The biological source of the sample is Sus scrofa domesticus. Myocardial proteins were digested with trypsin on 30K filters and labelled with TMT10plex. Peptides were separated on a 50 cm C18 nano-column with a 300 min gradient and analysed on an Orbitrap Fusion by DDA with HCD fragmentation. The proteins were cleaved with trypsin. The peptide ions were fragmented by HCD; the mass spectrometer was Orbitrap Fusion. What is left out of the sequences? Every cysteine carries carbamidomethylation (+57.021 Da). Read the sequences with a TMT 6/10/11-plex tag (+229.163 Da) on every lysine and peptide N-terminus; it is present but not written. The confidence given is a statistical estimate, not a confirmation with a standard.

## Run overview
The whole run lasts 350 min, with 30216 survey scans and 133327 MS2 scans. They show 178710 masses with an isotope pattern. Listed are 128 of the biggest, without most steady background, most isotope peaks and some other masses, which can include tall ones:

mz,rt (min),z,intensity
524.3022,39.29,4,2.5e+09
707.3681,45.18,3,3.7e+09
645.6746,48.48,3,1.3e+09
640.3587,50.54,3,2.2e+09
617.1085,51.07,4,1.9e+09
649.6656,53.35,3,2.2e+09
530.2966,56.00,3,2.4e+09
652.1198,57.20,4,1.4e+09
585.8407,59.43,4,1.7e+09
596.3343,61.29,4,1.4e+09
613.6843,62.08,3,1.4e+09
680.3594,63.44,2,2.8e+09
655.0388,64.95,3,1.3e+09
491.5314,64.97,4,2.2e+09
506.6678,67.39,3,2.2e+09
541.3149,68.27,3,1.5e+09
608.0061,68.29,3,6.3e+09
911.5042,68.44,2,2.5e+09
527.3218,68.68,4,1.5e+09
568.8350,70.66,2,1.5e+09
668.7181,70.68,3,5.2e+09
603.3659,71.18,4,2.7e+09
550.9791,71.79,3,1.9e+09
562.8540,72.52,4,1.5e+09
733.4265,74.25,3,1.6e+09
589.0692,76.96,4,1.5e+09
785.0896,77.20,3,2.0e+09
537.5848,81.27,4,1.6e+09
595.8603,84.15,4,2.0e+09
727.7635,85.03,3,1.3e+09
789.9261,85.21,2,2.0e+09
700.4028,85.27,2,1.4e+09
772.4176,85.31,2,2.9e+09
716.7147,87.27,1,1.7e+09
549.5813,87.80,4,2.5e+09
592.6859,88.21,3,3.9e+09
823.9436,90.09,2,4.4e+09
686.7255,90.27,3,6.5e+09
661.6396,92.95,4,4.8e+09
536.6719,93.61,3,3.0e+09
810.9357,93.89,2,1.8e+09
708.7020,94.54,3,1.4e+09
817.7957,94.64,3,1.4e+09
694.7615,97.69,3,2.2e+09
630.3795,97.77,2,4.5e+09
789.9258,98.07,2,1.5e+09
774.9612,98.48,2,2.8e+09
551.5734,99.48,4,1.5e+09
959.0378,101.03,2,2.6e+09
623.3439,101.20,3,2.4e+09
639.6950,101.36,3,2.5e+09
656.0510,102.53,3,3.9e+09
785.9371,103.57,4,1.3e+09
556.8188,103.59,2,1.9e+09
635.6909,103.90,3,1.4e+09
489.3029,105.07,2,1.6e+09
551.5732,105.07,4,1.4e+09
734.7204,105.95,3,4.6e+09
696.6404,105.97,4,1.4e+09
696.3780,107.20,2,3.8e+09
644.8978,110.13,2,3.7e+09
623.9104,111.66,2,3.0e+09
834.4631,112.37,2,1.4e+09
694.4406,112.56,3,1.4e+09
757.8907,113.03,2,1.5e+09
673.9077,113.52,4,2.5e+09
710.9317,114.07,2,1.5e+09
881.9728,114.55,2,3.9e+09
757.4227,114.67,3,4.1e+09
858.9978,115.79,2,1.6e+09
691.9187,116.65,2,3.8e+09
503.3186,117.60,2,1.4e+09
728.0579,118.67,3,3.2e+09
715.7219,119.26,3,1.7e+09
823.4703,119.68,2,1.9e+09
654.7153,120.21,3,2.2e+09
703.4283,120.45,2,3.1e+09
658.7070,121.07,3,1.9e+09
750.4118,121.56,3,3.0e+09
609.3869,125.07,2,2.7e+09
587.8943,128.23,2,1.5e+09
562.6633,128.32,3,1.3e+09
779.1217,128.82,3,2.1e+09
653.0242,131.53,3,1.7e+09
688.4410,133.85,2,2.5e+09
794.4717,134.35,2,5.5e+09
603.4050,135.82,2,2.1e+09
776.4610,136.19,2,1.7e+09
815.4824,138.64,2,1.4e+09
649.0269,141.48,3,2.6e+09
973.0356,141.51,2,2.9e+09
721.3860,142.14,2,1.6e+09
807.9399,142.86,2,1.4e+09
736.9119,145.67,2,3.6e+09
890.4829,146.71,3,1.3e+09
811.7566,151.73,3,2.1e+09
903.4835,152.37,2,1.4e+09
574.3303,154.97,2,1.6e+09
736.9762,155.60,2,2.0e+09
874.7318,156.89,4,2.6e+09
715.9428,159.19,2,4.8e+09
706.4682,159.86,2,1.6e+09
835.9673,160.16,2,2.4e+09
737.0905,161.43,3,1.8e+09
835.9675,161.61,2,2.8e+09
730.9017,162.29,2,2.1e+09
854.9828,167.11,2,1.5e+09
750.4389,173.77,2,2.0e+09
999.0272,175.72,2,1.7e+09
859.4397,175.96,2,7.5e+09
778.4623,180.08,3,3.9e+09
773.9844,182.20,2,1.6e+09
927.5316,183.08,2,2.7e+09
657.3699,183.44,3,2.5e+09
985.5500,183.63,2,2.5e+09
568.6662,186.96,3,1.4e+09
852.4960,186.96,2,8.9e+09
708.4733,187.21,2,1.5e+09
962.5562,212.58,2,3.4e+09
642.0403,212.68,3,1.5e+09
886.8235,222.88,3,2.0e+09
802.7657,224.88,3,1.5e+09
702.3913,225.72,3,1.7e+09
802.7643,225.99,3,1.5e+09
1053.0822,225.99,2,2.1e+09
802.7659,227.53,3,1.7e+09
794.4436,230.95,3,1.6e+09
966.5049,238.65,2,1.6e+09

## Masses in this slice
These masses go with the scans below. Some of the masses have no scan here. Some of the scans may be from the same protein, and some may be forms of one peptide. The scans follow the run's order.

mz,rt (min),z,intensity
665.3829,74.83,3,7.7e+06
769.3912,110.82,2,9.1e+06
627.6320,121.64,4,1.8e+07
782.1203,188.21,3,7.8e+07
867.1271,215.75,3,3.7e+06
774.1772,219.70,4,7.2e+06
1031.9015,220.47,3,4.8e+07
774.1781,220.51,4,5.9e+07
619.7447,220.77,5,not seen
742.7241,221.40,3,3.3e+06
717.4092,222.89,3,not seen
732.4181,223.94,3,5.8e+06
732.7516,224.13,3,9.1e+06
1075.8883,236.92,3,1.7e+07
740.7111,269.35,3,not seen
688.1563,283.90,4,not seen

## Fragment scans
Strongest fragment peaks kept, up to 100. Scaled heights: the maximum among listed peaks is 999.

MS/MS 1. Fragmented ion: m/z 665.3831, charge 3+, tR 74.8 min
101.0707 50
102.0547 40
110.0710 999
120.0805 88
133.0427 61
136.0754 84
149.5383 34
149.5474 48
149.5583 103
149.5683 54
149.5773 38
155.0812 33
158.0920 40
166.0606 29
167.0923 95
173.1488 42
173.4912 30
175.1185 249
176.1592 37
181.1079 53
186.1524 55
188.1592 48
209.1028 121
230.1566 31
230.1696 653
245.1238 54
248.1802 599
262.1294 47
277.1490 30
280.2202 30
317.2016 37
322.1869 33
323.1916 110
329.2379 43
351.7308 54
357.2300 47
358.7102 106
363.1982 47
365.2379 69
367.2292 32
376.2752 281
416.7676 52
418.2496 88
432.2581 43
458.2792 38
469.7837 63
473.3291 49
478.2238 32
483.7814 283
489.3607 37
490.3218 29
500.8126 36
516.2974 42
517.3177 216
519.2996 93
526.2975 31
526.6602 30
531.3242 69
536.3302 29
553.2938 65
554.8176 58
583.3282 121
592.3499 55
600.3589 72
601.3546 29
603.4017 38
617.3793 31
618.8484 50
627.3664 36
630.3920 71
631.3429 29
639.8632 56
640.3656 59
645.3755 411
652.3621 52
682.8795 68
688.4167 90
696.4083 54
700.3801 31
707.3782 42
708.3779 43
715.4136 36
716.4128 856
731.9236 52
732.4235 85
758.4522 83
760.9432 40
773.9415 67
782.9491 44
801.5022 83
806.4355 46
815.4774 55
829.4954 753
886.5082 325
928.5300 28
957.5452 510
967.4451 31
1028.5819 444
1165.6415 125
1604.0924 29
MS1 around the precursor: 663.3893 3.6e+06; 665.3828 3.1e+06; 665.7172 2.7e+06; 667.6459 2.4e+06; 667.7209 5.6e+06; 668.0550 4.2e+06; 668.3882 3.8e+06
Peptide matches:
1. STVQALHAAGAQVVAVSR: 99%
Source protein: L-xylulose reductase (A0A8D1S7P3)
Peak assignments:
110.0710	immonium H
716.4128	b5
829.4954	b6
230.1696	whole tag
957.5452	y10
1028.5819	y11
645.3755	b4
886.5082	y9
483.7814	b7(2+)
175.1185	y1
517.3177	b3
1165.6415	b10
583.3282	b10(2+)
209.1028	int HA
519.2996	b8(2+)
688.4167	a5
418.2496	b2
801.5022	a6
758.4522	y7
630.3920	y6
531.3242	y5
682.8795	b12(2+)
640.3656	y13(2+)+i
554.8176	b9(2+)
639.8632	y13(2+)
245.1238	y2-NH3
181.1079	int HA-CO
101.0707	immonium Q
618.8484	b11(2+)
432.2581	y4
158.0920	y1-NH3
317.2016	b1
627.3664	b4-H2O
322.1869	int ALH
526.2975	y16(3+)
617.3793	a4

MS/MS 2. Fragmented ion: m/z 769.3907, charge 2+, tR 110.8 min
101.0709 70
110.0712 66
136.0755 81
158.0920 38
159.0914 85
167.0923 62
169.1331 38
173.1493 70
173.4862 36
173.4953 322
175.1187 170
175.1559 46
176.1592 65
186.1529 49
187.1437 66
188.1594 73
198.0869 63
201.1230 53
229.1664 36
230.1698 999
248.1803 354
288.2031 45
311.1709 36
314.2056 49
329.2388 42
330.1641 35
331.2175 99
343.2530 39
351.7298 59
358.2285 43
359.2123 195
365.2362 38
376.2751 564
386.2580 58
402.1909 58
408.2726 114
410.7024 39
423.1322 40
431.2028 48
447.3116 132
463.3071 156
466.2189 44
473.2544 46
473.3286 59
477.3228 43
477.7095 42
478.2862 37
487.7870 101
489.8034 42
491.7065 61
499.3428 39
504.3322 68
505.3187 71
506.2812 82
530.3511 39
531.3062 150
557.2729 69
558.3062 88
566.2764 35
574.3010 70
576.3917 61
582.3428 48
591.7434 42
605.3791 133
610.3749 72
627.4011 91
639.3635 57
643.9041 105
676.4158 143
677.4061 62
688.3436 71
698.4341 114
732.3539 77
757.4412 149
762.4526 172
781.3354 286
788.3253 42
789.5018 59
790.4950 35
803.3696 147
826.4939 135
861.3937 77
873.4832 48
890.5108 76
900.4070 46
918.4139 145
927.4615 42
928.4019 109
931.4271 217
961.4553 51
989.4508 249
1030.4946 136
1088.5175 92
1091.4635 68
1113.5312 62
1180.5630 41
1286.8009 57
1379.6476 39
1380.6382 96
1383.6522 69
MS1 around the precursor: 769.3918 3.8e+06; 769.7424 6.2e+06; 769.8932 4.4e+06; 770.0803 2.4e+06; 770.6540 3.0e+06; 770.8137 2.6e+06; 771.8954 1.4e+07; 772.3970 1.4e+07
Peptide matches:
1. EFCDFYAK: 99%
Source protein: LIM and senescent cell antigen-like-containing domain protein (LIMS1, A0A4X1W040)
Peak assignments:
230.1698	whole tag
376.2751	y1
781.3354	b4
359.2123	b1
757.4412	y4
447.3116	y2
928.4019	b5
331.2175	a1
506.2812	b2
136.0755	immonium Y
610.3749	y3
1091.4635	b6
900.4070	a5
478.2862	a2

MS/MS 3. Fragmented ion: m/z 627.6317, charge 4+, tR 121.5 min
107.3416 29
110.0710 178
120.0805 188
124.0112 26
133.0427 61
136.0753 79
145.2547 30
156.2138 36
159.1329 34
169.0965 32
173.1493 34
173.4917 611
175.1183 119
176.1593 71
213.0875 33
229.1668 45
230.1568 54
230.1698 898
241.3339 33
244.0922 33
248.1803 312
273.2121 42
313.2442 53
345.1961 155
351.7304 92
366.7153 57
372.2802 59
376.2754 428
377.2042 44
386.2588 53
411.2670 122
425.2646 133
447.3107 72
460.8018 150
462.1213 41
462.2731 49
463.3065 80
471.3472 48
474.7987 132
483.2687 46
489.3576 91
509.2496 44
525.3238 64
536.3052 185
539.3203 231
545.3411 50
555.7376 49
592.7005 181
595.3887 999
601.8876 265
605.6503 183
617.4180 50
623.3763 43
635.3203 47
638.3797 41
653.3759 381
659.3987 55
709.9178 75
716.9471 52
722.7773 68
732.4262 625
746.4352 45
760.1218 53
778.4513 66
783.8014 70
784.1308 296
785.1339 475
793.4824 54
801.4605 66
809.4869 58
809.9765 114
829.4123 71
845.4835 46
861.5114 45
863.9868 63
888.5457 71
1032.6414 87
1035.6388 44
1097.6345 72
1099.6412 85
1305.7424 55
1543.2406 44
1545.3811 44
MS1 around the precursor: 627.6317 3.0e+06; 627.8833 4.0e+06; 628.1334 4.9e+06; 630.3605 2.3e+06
Peptide matches:
1. DKFVEIDLKPVCK: 99%
Source protein: LIM and senescent cell antigen-like-containing domain protein (LIMS1, A0A4X1W040)
Peak assignments:
230.1698	whole tag
732.4262	y4
376.2754	y1
653.3759	b7(2+)
601.8876	y6(2+)
539.3203	b5(2+)
120.0805	immonium F
536.3052	y2
592.7005	b9(3+)
345.1961	b1
425.2646	b3(2+)
474.7987	b4(2+)
351.7304	b2(2+)
709.9178	b8(2+)
888.5457	b9(2+)
133.0427	immonium C(cam)
366.7153	y4(2+)
1305.7424	b7
659.3987	y7(2+)
545.3411	y5(2+)
623.3763	precursor-NH3(4+)

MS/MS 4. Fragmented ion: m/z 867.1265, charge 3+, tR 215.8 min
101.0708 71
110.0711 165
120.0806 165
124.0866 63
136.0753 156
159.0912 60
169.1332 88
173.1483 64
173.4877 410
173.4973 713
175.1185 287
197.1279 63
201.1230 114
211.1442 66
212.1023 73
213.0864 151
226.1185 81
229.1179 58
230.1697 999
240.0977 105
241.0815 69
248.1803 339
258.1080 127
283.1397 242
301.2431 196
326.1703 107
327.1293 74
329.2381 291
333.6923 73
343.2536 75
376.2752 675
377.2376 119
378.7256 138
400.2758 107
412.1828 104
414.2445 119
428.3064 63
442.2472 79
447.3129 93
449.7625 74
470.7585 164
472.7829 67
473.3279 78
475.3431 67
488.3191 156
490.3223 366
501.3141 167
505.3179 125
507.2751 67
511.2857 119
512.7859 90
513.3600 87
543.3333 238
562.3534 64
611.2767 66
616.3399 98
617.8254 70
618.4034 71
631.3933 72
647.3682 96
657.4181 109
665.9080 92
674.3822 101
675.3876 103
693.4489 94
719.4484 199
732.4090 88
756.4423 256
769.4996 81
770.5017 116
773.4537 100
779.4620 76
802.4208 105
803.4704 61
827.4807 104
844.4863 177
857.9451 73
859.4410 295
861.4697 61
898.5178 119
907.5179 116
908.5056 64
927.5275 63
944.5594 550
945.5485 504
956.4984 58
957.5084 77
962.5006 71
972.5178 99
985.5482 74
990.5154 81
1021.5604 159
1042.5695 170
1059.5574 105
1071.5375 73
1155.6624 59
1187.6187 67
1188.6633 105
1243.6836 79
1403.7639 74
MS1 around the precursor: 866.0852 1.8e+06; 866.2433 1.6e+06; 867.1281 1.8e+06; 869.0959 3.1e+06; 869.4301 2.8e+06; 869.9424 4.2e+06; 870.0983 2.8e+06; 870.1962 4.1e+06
Peptide matches:
1. VALQDAASGLQEQSLGWDALAAR: 99%
Source protein: Multimerin-2 (A0A8D1S3R9)
Peak assignments:
230.1697	whole tag
859.4410	y8
329.2381	b1
175.1185	y1
756.4423	b5
301.2431	a1
1042.5695	b9
501.3141	y5
898.5178	b7
400.2758	b2
802.4208	y7
1059.5574	y10
827.4807	b6
972.5178	y9
616.3399	y6
513.3600	b3
985.5482	b8
101.0708	immonium Q
1187.6187	y11
159.0912	immonium W
1155.6624	b10

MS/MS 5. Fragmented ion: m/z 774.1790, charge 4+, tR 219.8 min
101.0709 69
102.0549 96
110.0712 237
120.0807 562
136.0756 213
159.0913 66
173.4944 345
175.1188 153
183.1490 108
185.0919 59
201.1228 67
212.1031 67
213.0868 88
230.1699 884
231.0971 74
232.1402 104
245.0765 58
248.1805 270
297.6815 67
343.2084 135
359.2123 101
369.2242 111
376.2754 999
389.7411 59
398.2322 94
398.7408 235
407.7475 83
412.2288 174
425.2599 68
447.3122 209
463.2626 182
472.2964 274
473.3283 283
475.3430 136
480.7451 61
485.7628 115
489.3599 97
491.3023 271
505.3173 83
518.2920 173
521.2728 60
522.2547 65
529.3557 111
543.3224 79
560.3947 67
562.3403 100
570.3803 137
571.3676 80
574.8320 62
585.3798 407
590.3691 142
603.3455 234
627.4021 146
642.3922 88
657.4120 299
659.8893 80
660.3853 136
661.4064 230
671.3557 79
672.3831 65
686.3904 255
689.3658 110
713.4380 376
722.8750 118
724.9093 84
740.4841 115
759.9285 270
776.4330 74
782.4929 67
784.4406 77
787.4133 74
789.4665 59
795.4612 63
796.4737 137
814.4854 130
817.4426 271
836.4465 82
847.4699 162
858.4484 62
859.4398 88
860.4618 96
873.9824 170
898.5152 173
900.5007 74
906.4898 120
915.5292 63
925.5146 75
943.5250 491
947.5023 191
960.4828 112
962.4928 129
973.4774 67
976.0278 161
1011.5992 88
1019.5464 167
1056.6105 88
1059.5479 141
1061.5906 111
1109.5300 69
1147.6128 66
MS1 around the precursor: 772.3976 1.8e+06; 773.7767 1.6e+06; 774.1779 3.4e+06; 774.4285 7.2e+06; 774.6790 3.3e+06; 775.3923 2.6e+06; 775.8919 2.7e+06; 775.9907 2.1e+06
Peptide matches:
1. ELLQTELSGFLDAQKDADAVDK: 99%
Source protein: Protein S100-A1 (S100A1, A0A4X1W2E9)
Peak assignments:
376.2754	y1
230.1699	whole tag
120.0807	immonium F
943.5250	b6
585.3798	b3
713.4380	b4
472.2964	b2
491.3023	y2
817.4426	y11(2+)
759.9285	y10(2+)
661.4064	y4
873.9824	y12(2+)
1019.5464	y15(2+)
847.4699	y6
976.0278	y14(2+)
590.3691	y3
796.4737	b5-H2O
660.3853	y8(2+)
814.4854	b5
962.4928	y7
359.2123	b1
102.0549	immonium E
1056.6105	b7
925.5146	b6-H2O
776.4330	y5
101.0709	immonium Q
672.3831	int DAQK
915.5292	a6

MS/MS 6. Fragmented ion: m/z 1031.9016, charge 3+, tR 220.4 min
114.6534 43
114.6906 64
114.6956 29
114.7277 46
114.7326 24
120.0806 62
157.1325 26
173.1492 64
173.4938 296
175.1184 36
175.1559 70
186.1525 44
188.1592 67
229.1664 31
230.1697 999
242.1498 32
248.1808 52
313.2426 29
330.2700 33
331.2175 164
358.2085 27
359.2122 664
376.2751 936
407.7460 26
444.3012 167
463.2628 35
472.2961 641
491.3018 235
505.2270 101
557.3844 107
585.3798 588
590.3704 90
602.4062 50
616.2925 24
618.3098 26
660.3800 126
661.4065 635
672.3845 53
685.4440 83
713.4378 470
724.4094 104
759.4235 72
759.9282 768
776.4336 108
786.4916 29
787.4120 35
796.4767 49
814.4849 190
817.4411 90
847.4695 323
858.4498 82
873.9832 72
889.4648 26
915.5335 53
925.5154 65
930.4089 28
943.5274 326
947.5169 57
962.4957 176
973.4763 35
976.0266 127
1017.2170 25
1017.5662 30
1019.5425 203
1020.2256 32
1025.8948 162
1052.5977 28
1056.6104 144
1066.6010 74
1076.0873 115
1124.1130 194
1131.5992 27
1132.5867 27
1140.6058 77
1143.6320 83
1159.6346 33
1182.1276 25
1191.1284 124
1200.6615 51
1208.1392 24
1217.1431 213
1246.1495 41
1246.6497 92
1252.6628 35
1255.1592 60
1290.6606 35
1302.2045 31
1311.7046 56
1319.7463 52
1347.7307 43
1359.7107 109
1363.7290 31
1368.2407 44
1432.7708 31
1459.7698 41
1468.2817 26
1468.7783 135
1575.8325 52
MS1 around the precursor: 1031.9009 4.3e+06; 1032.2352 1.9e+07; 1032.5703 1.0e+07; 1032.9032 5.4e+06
The same neutral mass as scan 5, in a different charge state. The peaks in common include scan 5's y6, y7, y8(2+), y10(2+), y11(2+), y12(2+), y14(2+) and y15(2+).
Peptide matches:
1. ELLQTELSGFLDAQKDADAVDK: 99%
Source protein: Protein S100-A1 (S100A1, A0A4X1W2E9)
Peak assignments:
230.1697	whole tag
376.2751	y1
759.9282	y10(2+)
359.2122	b1
472.2961	b2
661.4065	y4
585.3798	b3
713.4378	b4
943.5274	b6
847.4695	y6
491.3018	y2
1217.1431	b18(2+)
1019.5425	y15(2+)
1124.1130	b16(2+)
814.4849	b5
962.4957	y7
444.3012	a2
331.2175	a1
1025.8948	precursor-H2O(3+)
1056.6104	b7
976.0266	y14(2+)
660.3800	y8(2+)
1191.1284	y18(2+)
1076.0873	y16(2+)
1359.7107	b21(2+)
776.4336	y5
557.3844	a3
724.4094	y9(2+)
1246.6497	y19-NH3(2+)
590.3704	y3
817.4411	y11(2+)
685.4440	a4
1143.6320	b8
1140.6058	y17(2+)
1066.6010	b15(2+)
873.9832	y12(2+)
925.5154	b6-H2O
120.0806	immonium F
1255.1592	y19(2+)
947.5169	y13(2+)
1311.7046	y20(2+)
672.3845	int DAQK
915.5335	a6
1319.7463	y8
1575.8325	b12
1200.6615	b9
796.4767	b5-H2O
1368.2407	y21(2+)
1347.7307	b10
1246.1495	y19-H2O(2+)
1252.6628	b19(2+)
1159.6346	b17(2+)
242.1498	int LQ
1302.2045	b20(2+)
786.4916	a5
1131.5992	y17-H2O(2+)
1182.1276	y18-H2O(2+)
1208.1392	b18-H2O(2+)

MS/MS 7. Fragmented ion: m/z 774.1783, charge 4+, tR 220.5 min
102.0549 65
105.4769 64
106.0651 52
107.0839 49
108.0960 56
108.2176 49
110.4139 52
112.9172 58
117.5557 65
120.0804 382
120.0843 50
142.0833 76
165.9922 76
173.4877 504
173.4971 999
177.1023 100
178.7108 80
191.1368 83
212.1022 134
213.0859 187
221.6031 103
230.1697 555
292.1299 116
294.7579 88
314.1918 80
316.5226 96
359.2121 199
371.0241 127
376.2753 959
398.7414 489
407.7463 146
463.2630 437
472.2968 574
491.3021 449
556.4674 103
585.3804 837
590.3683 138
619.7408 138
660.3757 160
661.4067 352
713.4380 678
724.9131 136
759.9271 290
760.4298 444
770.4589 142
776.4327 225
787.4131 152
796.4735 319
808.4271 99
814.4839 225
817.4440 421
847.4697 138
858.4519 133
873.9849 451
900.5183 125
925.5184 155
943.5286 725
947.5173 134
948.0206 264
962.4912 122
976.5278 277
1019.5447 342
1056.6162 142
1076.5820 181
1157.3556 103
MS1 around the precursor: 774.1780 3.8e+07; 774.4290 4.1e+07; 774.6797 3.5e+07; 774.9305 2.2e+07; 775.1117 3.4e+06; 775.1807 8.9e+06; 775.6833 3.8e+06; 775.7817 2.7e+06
Same neutral mass as scan 6, at another charge and at about the same time. Shared peaks include that scan's y6, y7, y8(2+), y10(2+), y11(2+), y12(2+), y13(2+) and y15(2+).
Peptide matches:
1. ELLQTELSGFLDAQKDADAVDK: 99%
Source protein: Protein S100-A1 (S100A1, A0A4X1W2E9)
Peak assignments:
376.2753	y1
585.3804	b3
943.5286	b6
713.4380	b4
472.2968	b2
230.1697	whole tag
873.9849	y12(2+)
491.3021	y2
760.4298	y10(2+)+i
817.4440	y11(2+)
120.0804	immonium F
661.4067	y4
1019.5447	y15(2+)
796.4735	b5-H2O
759.9271	y10(2+)
948.0206	y13(2+)+i
814.4839	b5
776.4327	y5
359.2121	b1
660.3757	y8(2+)
925.5184	b6-H2O
1056.6162	b7
847.4697	y6
590.3683	y3
947.5173	y13(2+)
962.4912	y7
292.1299	int SGF
102.0549	immonium E

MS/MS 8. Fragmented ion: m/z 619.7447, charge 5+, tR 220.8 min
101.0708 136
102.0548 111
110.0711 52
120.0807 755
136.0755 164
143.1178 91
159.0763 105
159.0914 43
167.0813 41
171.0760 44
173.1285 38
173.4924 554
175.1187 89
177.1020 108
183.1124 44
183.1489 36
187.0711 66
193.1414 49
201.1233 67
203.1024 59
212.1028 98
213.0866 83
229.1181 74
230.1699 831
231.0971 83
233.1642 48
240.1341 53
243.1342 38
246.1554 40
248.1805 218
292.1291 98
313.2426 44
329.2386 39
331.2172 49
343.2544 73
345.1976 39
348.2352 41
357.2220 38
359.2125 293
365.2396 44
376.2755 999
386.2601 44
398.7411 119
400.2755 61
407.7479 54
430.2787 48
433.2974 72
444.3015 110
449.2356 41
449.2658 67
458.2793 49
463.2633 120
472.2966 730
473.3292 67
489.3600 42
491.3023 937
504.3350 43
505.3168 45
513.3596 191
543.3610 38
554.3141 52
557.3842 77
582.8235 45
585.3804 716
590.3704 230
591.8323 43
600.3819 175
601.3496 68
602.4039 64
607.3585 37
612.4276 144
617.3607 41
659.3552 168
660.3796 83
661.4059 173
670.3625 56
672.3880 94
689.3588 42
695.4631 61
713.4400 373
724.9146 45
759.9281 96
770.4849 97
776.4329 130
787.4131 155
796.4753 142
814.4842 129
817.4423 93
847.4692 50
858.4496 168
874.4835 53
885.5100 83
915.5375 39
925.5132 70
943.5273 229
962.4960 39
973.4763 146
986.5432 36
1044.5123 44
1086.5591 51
Peptide matches:
1. ELLQTELSGFLDAQKDADAVDK with an M+1 precursor: 99%
Source protein: Protein S100-A1 (S100A1, A0A4X1W2E9)
Peak assignments:
376.2755	y1
491.3023	y2
230.1699	whole tag
120.0807	immonium F
472.2966	b2
585.3804	b3
713.4400	b4
359.2125	b1
590.3704	y3
943.5273	b6
661.4059	y4
659.3552	int KDAD
796.4753	b5-H2O
101.0708	immonium Q
776.4329	y5
814.4842	b5
102.0548	immonium E
444.3015	a2
159.0763	int DA-CO
292.1291	int SGF
759.9281	y10(2+)
672.3880	int DAQK
817.4423	y11(2+)
660.3796	y8(2+)
213.0866	int TE-H2O
231.0971	int TE
557.3842	a3
229.1181	int LD
925.5132	b6-H2O
601.3496	int QKD
201.1233	int LS
187.0711	int DA
203.1024	int TE-CO
847.4692	y6
331.2172	a1
183.1124	int LS-H2O
246.1554	y2(2+)
962.4960	y7
915.5375	a6
173.1285	int LS-CO
243.1342	int EL

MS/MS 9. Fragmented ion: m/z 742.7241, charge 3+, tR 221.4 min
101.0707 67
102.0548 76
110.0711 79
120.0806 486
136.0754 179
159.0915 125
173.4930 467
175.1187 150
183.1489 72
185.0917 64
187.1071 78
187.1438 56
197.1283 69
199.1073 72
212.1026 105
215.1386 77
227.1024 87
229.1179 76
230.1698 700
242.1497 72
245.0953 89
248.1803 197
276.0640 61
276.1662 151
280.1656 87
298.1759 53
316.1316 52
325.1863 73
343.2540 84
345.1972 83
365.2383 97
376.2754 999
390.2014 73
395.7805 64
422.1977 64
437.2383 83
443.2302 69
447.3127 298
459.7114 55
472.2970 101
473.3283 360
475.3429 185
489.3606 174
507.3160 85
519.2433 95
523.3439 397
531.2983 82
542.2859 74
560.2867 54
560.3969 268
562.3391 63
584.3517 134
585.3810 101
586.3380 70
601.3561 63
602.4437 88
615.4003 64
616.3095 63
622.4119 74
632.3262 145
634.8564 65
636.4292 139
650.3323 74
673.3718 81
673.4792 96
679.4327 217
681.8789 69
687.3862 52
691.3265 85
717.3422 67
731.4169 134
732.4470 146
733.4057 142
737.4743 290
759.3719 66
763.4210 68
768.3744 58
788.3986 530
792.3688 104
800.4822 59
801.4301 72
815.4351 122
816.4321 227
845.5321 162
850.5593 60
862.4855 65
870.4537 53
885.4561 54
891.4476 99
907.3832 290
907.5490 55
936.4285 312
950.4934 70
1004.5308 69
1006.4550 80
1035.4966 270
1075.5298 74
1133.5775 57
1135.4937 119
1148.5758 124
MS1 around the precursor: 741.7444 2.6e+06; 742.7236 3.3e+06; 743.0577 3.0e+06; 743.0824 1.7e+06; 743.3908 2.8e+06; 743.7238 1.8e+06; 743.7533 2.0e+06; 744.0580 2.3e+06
Peptide matches:
1. CELCDVELADLGFVK: 99%
Source protein: a variant or close relative of LIM and senescent cell antigen-like-containing domain protein (LIMS1, A0A4X1W040)
Peak assignments:
376.2754	y1
230.1698	whole tag
120.0806	immonium F
907.3832	b5
679.4327	y4
475.3429	y2
632.3262	b3
1135.4937	b7
519.2433	b2
1006.4550	b6
102.0548	immonium E
622.4119	y3
390.2014	b1
907.5490	y6
Probable second peptide in the scan: DNTLDPPLELCFPAQLR (3+, m/z 743.39): y1 175.1187, b3 560.2867, y5 584.3517, b4 673.3718, y6 731.4169, b5 788.3986, b6 885.4561, y7 891.4476, y8 1004.5308, y9 1133.5775

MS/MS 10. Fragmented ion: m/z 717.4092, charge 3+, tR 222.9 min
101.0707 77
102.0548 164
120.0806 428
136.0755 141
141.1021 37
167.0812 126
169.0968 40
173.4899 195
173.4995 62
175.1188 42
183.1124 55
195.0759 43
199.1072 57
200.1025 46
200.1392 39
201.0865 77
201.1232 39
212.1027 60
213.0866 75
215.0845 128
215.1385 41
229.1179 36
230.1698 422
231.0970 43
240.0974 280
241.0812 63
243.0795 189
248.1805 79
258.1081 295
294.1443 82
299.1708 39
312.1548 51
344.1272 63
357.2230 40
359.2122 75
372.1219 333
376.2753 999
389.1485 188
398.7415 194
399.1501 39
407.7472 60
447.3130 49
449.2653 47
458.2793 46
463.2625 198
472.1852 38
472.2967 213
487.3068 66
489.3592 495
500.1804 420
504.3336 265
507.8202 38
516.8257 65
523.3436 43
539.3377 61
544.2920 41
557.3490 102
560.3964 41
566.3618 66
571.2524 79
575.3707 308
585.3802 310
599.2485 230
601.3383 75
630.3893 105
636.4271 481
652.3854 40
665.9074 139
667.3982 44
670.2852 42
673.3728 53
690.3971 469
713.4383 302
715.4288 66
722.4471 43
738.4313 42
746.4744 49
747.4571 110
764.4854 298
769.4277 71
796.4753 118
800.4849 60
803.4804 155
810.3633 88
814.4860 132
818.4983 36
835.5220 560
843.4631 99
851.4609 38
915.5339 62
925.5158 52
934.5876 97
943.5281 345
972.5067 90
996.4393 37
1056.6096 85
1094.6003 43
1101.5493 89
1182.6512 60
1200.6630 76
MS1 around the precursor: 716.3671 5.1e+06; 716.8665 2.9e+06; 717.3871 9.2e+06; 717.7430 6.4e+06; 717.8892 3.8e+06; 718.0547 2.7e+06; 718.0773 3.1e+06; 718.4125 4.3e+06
Compared with scan 6, the neutral mass is about 943.48 Da lighter. The peaks in common include that scan's b2, b3, b4, b5, b6, b7, b9 and y1.
Peptide matches:
1. ELLQTELSGFLDAQK: 99%
Source protein: Protein S100-A1 (S100A1, A0A4X1W2E9)
Peak assignments:
376.2753	y1
690.3971	y4
120.0806	immonium F
230.1698	whole tag
943.5281	b6
585.3802	b3
575.3707	y3
713.4383	b4
504.3336	y2
472.2967	b2
102.0548	immonium E
803.4804	y5
814.4860	b5
796.4753	b5-H2O
1056.6096	b7
101.0707	immonium Q
1200.6630	b9
359.2122	b1
487.3068	y2-NH3
915.5339	a6
1182.6512	b9-H2O
673.3728	y4-NH3
925.5158	b6-H2O
1094.6003	y8

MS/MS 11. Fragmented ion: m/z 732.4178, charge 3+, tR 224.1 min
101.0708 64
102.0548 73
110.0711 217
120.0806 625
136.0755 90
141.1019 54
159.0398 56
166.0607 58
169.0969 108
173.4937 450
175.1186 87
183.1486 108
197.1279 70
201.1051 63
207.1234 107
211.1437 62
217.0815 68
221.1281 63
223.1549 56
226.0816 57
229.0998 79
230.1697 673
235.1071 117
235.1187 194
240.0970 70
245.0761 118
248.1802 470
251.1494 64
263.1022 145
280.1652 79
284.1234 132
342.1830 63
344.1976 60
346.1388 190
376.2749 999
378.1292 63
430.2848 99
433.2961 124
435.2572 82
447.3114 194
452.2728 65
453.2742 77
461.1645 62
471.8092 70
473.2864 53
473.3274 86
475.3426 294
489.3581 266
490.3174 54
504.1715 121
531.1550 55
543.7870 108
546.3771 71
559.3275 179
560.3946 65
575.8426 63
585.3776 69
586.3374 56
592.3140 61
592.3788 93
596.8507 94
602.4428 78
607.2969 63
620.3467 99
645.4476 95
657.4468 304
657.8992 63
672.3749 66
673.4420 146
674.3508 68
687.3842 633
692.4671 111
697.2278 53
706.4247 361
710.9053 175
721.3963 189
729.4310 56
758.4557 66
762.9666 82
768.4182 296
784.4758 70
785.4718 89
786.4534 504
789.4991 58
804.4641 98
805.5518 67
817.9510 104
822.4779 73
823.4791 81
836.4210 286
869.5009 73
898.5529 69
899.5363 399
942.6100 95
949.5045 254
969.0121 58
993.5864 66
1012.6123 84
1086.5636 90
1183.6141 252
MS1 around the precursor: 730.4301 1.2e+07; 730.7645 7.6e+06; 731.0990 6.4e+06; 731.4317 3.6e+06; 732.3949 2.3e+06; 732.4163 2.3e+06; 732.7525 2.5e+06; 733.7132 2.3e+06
Peptide matches:
1. SLEQVLLPHIDTFLQGR: 99%
Source protein: Multimerin-2 (A0A8D1S3R9)
Peak assignments:
230.1697	whole tag
687.3842	b4
120.0806	immonium F
786.4534	b5
899.5363	b6
836.4210	y7
949.5045	y8
1183.6141	y10
110.0711	immonium H
721.3963	y6
559.3275	b3
543.7870	y9(2+)
430.2848	b2
620.3467	y5
1086.5636	y9
175.1186	y1
1012.6123	b7
102.0548	immonium E
758.4557	a5
101.0708	immonium Q
592.3140	y10(2+)
473.2864	y4

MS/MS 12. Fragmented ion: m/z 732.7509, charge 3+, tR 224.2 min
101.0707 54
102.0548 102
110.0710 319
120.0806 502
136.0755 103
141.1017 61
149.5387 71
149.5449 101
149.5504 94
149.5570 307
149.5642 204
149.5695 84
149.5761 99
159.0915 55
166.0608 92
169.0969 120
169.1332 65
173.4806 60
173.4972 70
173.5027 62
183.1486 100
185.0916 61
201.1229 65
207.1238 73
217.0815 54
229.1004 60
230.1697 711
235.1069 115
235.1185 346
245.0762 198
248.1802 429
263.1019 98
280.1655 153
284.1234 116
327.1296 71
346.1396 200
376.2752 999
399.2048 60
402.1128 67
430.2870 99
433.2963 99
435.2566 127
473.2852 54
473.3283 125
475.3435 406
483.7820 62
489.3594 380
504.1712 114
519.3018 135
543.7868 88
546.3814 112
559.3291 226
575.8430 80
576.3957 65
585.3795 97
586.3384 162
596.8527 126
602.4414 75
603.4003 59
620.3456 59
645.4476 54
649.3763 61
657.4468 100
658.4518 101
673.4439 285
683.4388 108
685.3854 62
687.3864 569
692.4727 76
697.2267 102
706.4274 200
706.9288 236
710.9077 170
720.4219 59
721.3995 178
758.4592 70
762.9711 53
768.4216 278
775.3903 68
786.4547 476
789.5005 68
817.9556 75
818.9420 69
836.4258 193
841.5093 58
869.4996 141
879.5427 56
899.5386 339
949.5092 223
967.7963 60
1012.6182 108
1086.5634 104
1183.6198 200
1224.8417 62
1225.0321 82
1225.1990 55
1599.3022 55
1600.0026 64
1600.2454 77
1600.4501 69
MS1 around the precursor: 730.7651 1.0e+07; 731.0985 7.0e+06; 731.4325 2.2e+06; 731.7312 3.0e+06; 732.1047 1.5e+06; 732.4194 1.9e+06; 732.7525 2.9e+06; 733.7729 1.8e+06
Peptide matches:
1. SLEQVLLPHIDTFLQGR with an M+1 precursor: 99%
Source protein: Multimerin-2 (A0A8D1S3R9)
Peak assignments:
230.1697	whole tag
687.3864	b4
120.0806	immonium F
786.4547	b5
899.5386	b6
110.0710	immonium H
559.3291	b3
949.5092	y8
1183.6198	y10
836.4258	y7
721.3995	y6
1012.6182	b7
1086.5634	y9
102.0548	immonium E
430.2870	b2
543.7868	y9(2+)
758.4592	a5
620.3456	y5
101.0707	immonium Q
473.2852	y4

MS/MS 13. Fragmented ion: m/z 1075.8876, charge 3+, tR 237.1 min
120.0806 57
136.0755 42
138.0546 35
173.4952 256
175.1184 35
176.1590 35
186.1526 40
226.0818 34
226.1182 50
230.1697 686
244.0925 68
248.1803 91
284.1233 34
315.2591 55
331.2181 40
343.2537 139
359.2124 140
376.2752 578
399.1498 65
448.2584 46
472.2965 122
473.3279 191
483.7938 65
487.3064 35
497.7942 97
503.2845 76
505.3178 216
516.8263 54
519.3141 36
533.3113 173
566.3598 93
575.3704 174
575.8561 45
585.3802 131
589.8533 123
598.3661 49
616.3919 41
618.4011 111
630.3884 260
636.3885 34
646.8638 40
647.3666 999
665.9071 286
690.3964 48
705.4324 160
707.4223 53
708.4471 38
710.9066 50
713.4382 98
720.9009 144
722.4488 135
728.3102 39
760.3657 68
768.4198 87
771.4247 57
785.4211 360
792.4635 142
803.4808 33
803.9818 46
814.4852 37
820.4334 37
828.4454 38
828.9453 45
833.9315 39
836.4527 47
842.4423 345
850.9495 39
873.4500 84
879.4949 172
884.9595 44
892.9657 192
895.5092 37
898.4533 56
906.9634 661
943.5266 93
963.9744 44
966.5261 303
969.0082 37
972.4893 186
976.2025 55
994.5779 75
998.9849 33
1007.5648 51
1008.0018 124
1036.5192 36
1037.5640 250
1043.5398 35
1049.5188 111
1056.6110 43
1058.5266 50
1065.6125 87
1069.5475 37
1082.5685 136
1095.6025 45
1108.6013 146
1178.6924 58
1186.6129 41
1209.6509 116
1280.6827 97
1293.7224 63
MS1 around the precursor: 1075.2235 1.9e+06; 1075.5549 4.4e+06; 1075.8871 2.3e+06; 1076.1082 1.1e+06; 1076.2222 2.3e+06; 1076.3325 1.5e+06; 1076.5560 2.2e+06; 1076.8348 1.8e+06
Peptide matches:
1. ILEHM[Oxidation]PVSNQKPDTDEAEDPEK: 40%
Source protein: Probable ATP-dependent RNA helicase DDX23 (DDX23, A0A8D1Z8V8), if the peptide is right
Peak assignments:
230.1697	whole tag
376.2752	y1
966.5261	b6
505.3178	y2
343.2537	b1
585.3802	b3
315.2591	a1
487.3064	y2-H2O

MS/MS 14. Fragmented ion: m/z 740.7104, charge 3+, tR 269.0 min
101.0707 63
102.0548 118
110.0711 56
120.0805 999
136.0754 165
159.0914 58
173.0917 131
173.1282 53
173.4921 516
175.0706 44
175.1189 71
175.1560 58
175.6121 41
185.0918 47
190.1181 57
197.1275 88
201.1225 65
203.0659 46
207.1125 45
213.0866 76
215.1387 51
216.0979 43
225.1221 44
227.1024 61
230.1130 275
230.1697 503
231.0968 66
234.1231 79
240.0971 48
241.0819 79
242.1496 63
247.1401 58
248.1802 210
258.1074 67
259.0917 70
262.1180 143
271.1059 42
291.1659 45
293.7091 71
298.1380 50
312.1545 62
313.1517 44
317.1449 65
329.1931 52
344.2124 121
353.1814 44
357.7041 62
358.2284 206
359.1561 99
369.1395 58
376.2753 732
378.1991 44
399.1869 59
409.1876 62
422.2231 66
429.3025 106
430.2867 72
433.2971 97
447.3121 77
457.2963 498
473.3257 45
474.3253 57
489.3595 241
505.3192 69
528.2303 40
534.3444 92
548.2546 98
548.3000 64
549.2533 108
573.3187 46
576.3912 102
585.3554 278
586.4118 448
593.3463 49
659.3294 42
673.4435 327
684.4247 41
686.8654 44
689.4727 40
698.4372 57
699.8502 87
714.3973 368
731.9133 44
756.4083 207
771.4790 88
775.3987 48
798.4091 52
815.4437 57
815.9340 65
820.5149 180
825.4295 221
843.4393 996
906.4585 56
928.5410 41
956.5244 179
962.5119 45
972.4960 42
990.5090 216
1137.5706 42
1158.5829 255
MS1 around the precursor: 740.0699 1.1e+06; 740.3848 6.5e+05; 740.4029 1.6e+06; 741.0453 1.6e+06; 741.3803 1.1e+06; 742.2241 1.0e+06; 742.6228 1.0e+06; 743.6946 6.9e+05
Peptide matches:
1. QQEVEERQRMLEEER with an M+2 precursor: 65%
Source protein: Probable ATP-dependent RNA helicase DDX23 (DDX23, A0A8D1Z8V8), if the peptide is right
Peak assignments:
843.4393	b5
230.1697	whole tag
714.3973	b4
825.4295	b5-H2O
358.2284	b1
102.0548	immonium E
175.1189	y1
101.0707	immonium Q
815.4437	a5

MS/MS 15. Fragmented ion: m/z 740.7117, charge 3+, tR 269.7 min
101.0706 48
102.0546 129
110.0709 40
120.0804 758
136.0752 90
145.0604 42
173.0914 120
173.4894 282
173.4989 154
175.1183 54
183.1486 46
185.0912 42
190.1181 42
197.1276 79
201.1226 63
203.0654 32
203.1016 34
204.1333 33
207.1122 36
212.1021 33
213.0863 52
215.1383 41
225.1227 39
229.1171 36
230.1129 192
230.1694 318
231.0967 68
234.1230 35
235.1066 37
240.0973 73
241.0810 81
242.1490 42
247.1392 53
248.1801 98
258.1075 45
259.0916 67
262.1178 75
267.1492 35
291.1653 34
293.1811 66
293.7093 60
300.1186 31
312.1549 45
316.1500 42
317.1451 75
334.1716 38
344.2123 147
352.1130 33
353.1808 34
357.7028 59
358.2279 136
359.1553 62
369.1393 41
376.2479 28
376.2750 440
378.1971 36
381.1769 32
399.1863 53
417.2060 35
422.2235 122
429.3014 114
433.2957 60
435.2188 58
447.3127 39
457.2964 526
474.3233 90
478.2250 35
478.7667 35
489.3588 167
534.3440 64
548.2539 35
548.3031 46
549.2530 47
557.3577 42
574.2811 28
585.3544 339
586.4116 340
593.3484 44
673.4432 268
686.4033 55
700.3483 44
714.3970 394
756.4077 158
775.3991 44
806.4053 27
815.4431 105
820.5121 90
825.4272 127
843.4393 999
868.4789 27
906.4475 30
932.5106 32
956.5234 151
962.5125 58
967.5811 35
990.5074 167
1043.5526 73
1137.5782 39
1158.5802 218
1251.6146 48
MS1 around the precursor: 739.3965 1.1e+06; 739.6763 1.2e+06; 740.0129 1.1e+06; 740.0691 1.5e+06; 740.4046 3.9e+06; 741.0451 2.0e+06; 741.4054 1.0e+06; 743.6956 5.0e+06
Peptide matches:
1. QQEVEERQRMLEEER with an M+2 precursor: 30%
Source protein: Probable ATP-dependent RNA helicase DDX23 (DDX23, A0A8D1Z8V8), if the peptide is right
Peak assignments:
843.4393	b5
714.3970	b4
230.1694	whole tag
358.2279	b1
102.0546	immonium E
825.4272	b5-H2O
815.4431	a5
686.4033	a4
175.1183	y1
101.0706	immonium Q

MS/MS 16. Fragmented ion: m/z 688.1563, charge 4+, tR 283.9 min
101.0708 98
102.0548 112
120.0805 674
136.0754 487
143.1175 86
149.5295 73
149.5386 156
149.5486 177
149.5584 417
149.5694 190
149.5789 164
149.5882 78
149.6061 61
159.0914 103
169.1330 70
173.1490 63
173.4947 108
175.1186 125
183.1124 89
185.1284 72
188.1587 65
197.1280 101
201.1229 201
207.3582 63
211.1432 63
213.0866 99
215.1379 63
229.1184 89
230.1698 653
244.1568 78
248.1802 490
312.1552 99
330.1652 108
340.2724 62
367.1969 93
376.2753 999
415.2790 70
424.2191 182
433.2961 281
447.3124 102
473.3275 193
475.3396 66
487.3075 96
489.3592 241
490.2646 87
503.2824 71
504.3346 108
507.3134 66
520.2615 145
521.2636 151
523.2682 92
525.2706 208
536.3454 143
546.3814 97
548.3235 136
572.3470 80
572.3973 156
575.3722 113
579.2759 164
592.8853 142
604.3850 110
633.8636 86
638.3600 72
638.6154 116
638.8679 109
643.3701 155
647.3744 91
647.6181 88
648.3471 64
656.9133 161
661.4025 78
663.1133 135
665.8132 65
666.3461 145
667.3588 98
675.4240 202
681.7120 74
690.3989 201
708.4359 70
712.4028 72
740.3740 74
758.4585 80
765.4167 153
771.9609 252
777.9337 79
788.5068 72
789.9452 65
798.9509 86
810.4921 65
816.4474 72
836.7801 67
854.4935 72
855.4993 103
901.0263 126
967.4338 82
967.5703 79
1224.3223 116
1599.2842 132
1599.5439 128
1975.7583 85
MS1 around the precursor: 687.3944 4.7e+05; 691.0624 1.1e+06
Relative to scan 10, the neutral mass is about 599.39 Da heavier. Recurring here: scan 10's y1, y2, y3 and y4.
Peptide matches:
1. ELKELLQTELSGFLDAQK: 95%
Source protein: Protein S100-A1 (S100A1, A0A4X1W2E9)
Peak assignments:
376.2753	y1
120.0805	immonium F
230.1698	whole tag
771.9609	b9(2+)
690.3989	y4
656.9133	b7(2+)
536.3454	b5(2+)
592.8853	b6(2+)
575.3722	y3
102.0548	immonium E
504.3346	y2
330.1652	int ELS
312.1552	int ELS-H2O
101.0708	immonium Q
487.3075	y2-NH3
244.1568	y2-NH3(2+)
415.2790	b3(2+)

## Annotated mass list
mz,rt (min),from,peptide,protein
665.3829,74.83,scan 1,STVQALHAAGAQVVAVSR,L-xylulose reductase (A0A8D1S7P3)
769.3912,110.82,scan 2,EFCDFYAK,LIMS1
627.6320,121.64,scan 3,DKFVEIDLKPVCK,LIMS1
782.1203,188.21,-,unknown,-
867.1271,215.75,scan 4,VALQDAASGLQEQSLGWDALAAR,Multimerin-2 (A0A8D1S3R9)
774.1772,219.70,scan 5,ELLQTELSGFLDAQKDADAVDK,S100A1
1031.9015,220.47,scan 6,ELLQTELSGFLDAQKDADAVDK,S100A1
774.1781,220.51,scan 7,ELLQTELSGFLDAQKDADAVDK,S100A1
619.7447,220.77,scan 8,ELLQTELSGFLDAQKDADAVDK with an M+1 precursor,S100A1
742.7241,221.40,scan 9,CELCDVELADLGFVK,a variant or close relative of LIMS1
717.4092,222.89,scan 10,ELLQTELSGFLDAQK,S100A1
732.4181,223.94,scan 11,SLEQVLLPHIDTFLQGR,Multimerin-2 (A0A8D1S3R9)
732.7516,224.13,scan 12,SLEQVLLPHIDTFLQGR with an M+1 precursor,Multimerin-2 (A0A8D1S3R9)
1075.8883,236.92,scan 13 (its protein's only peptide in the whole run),ILEHM[Oxidation]PVSNQKPDTDEAEDPEK (only a guess),"DDX23, if the peptide is right (rests on one peptide)"
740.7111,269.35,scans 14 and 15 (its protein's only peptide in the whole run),QQEVEERQRMLEEER with an M+2 precursor (uncertain),"DDX23, if the peptide is right (rests on one peptide)"
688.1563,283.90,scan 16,ELKELLQTELSGFLDAQK,S100A1

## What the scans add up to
- Scans 2, 3 and 9: 3 peptides of LIM and senescent cell antigen-like-containing domain protein (LIMS1, A0A4X1W040) or of its close relatives.
- Scans 4, 11 and 12: 2 peptides of Multimerin-2 (A0A8D1S3R9). These scans cover residues 231-247 and 646-668 of its 947 residues.
- Scans 5, 6, 7, 8, 10 and 16: 3 peptides of Protein S100-A1 (S100A1, A0A4X1W2E9). These scans cover residues 171-195 of its 232 residues.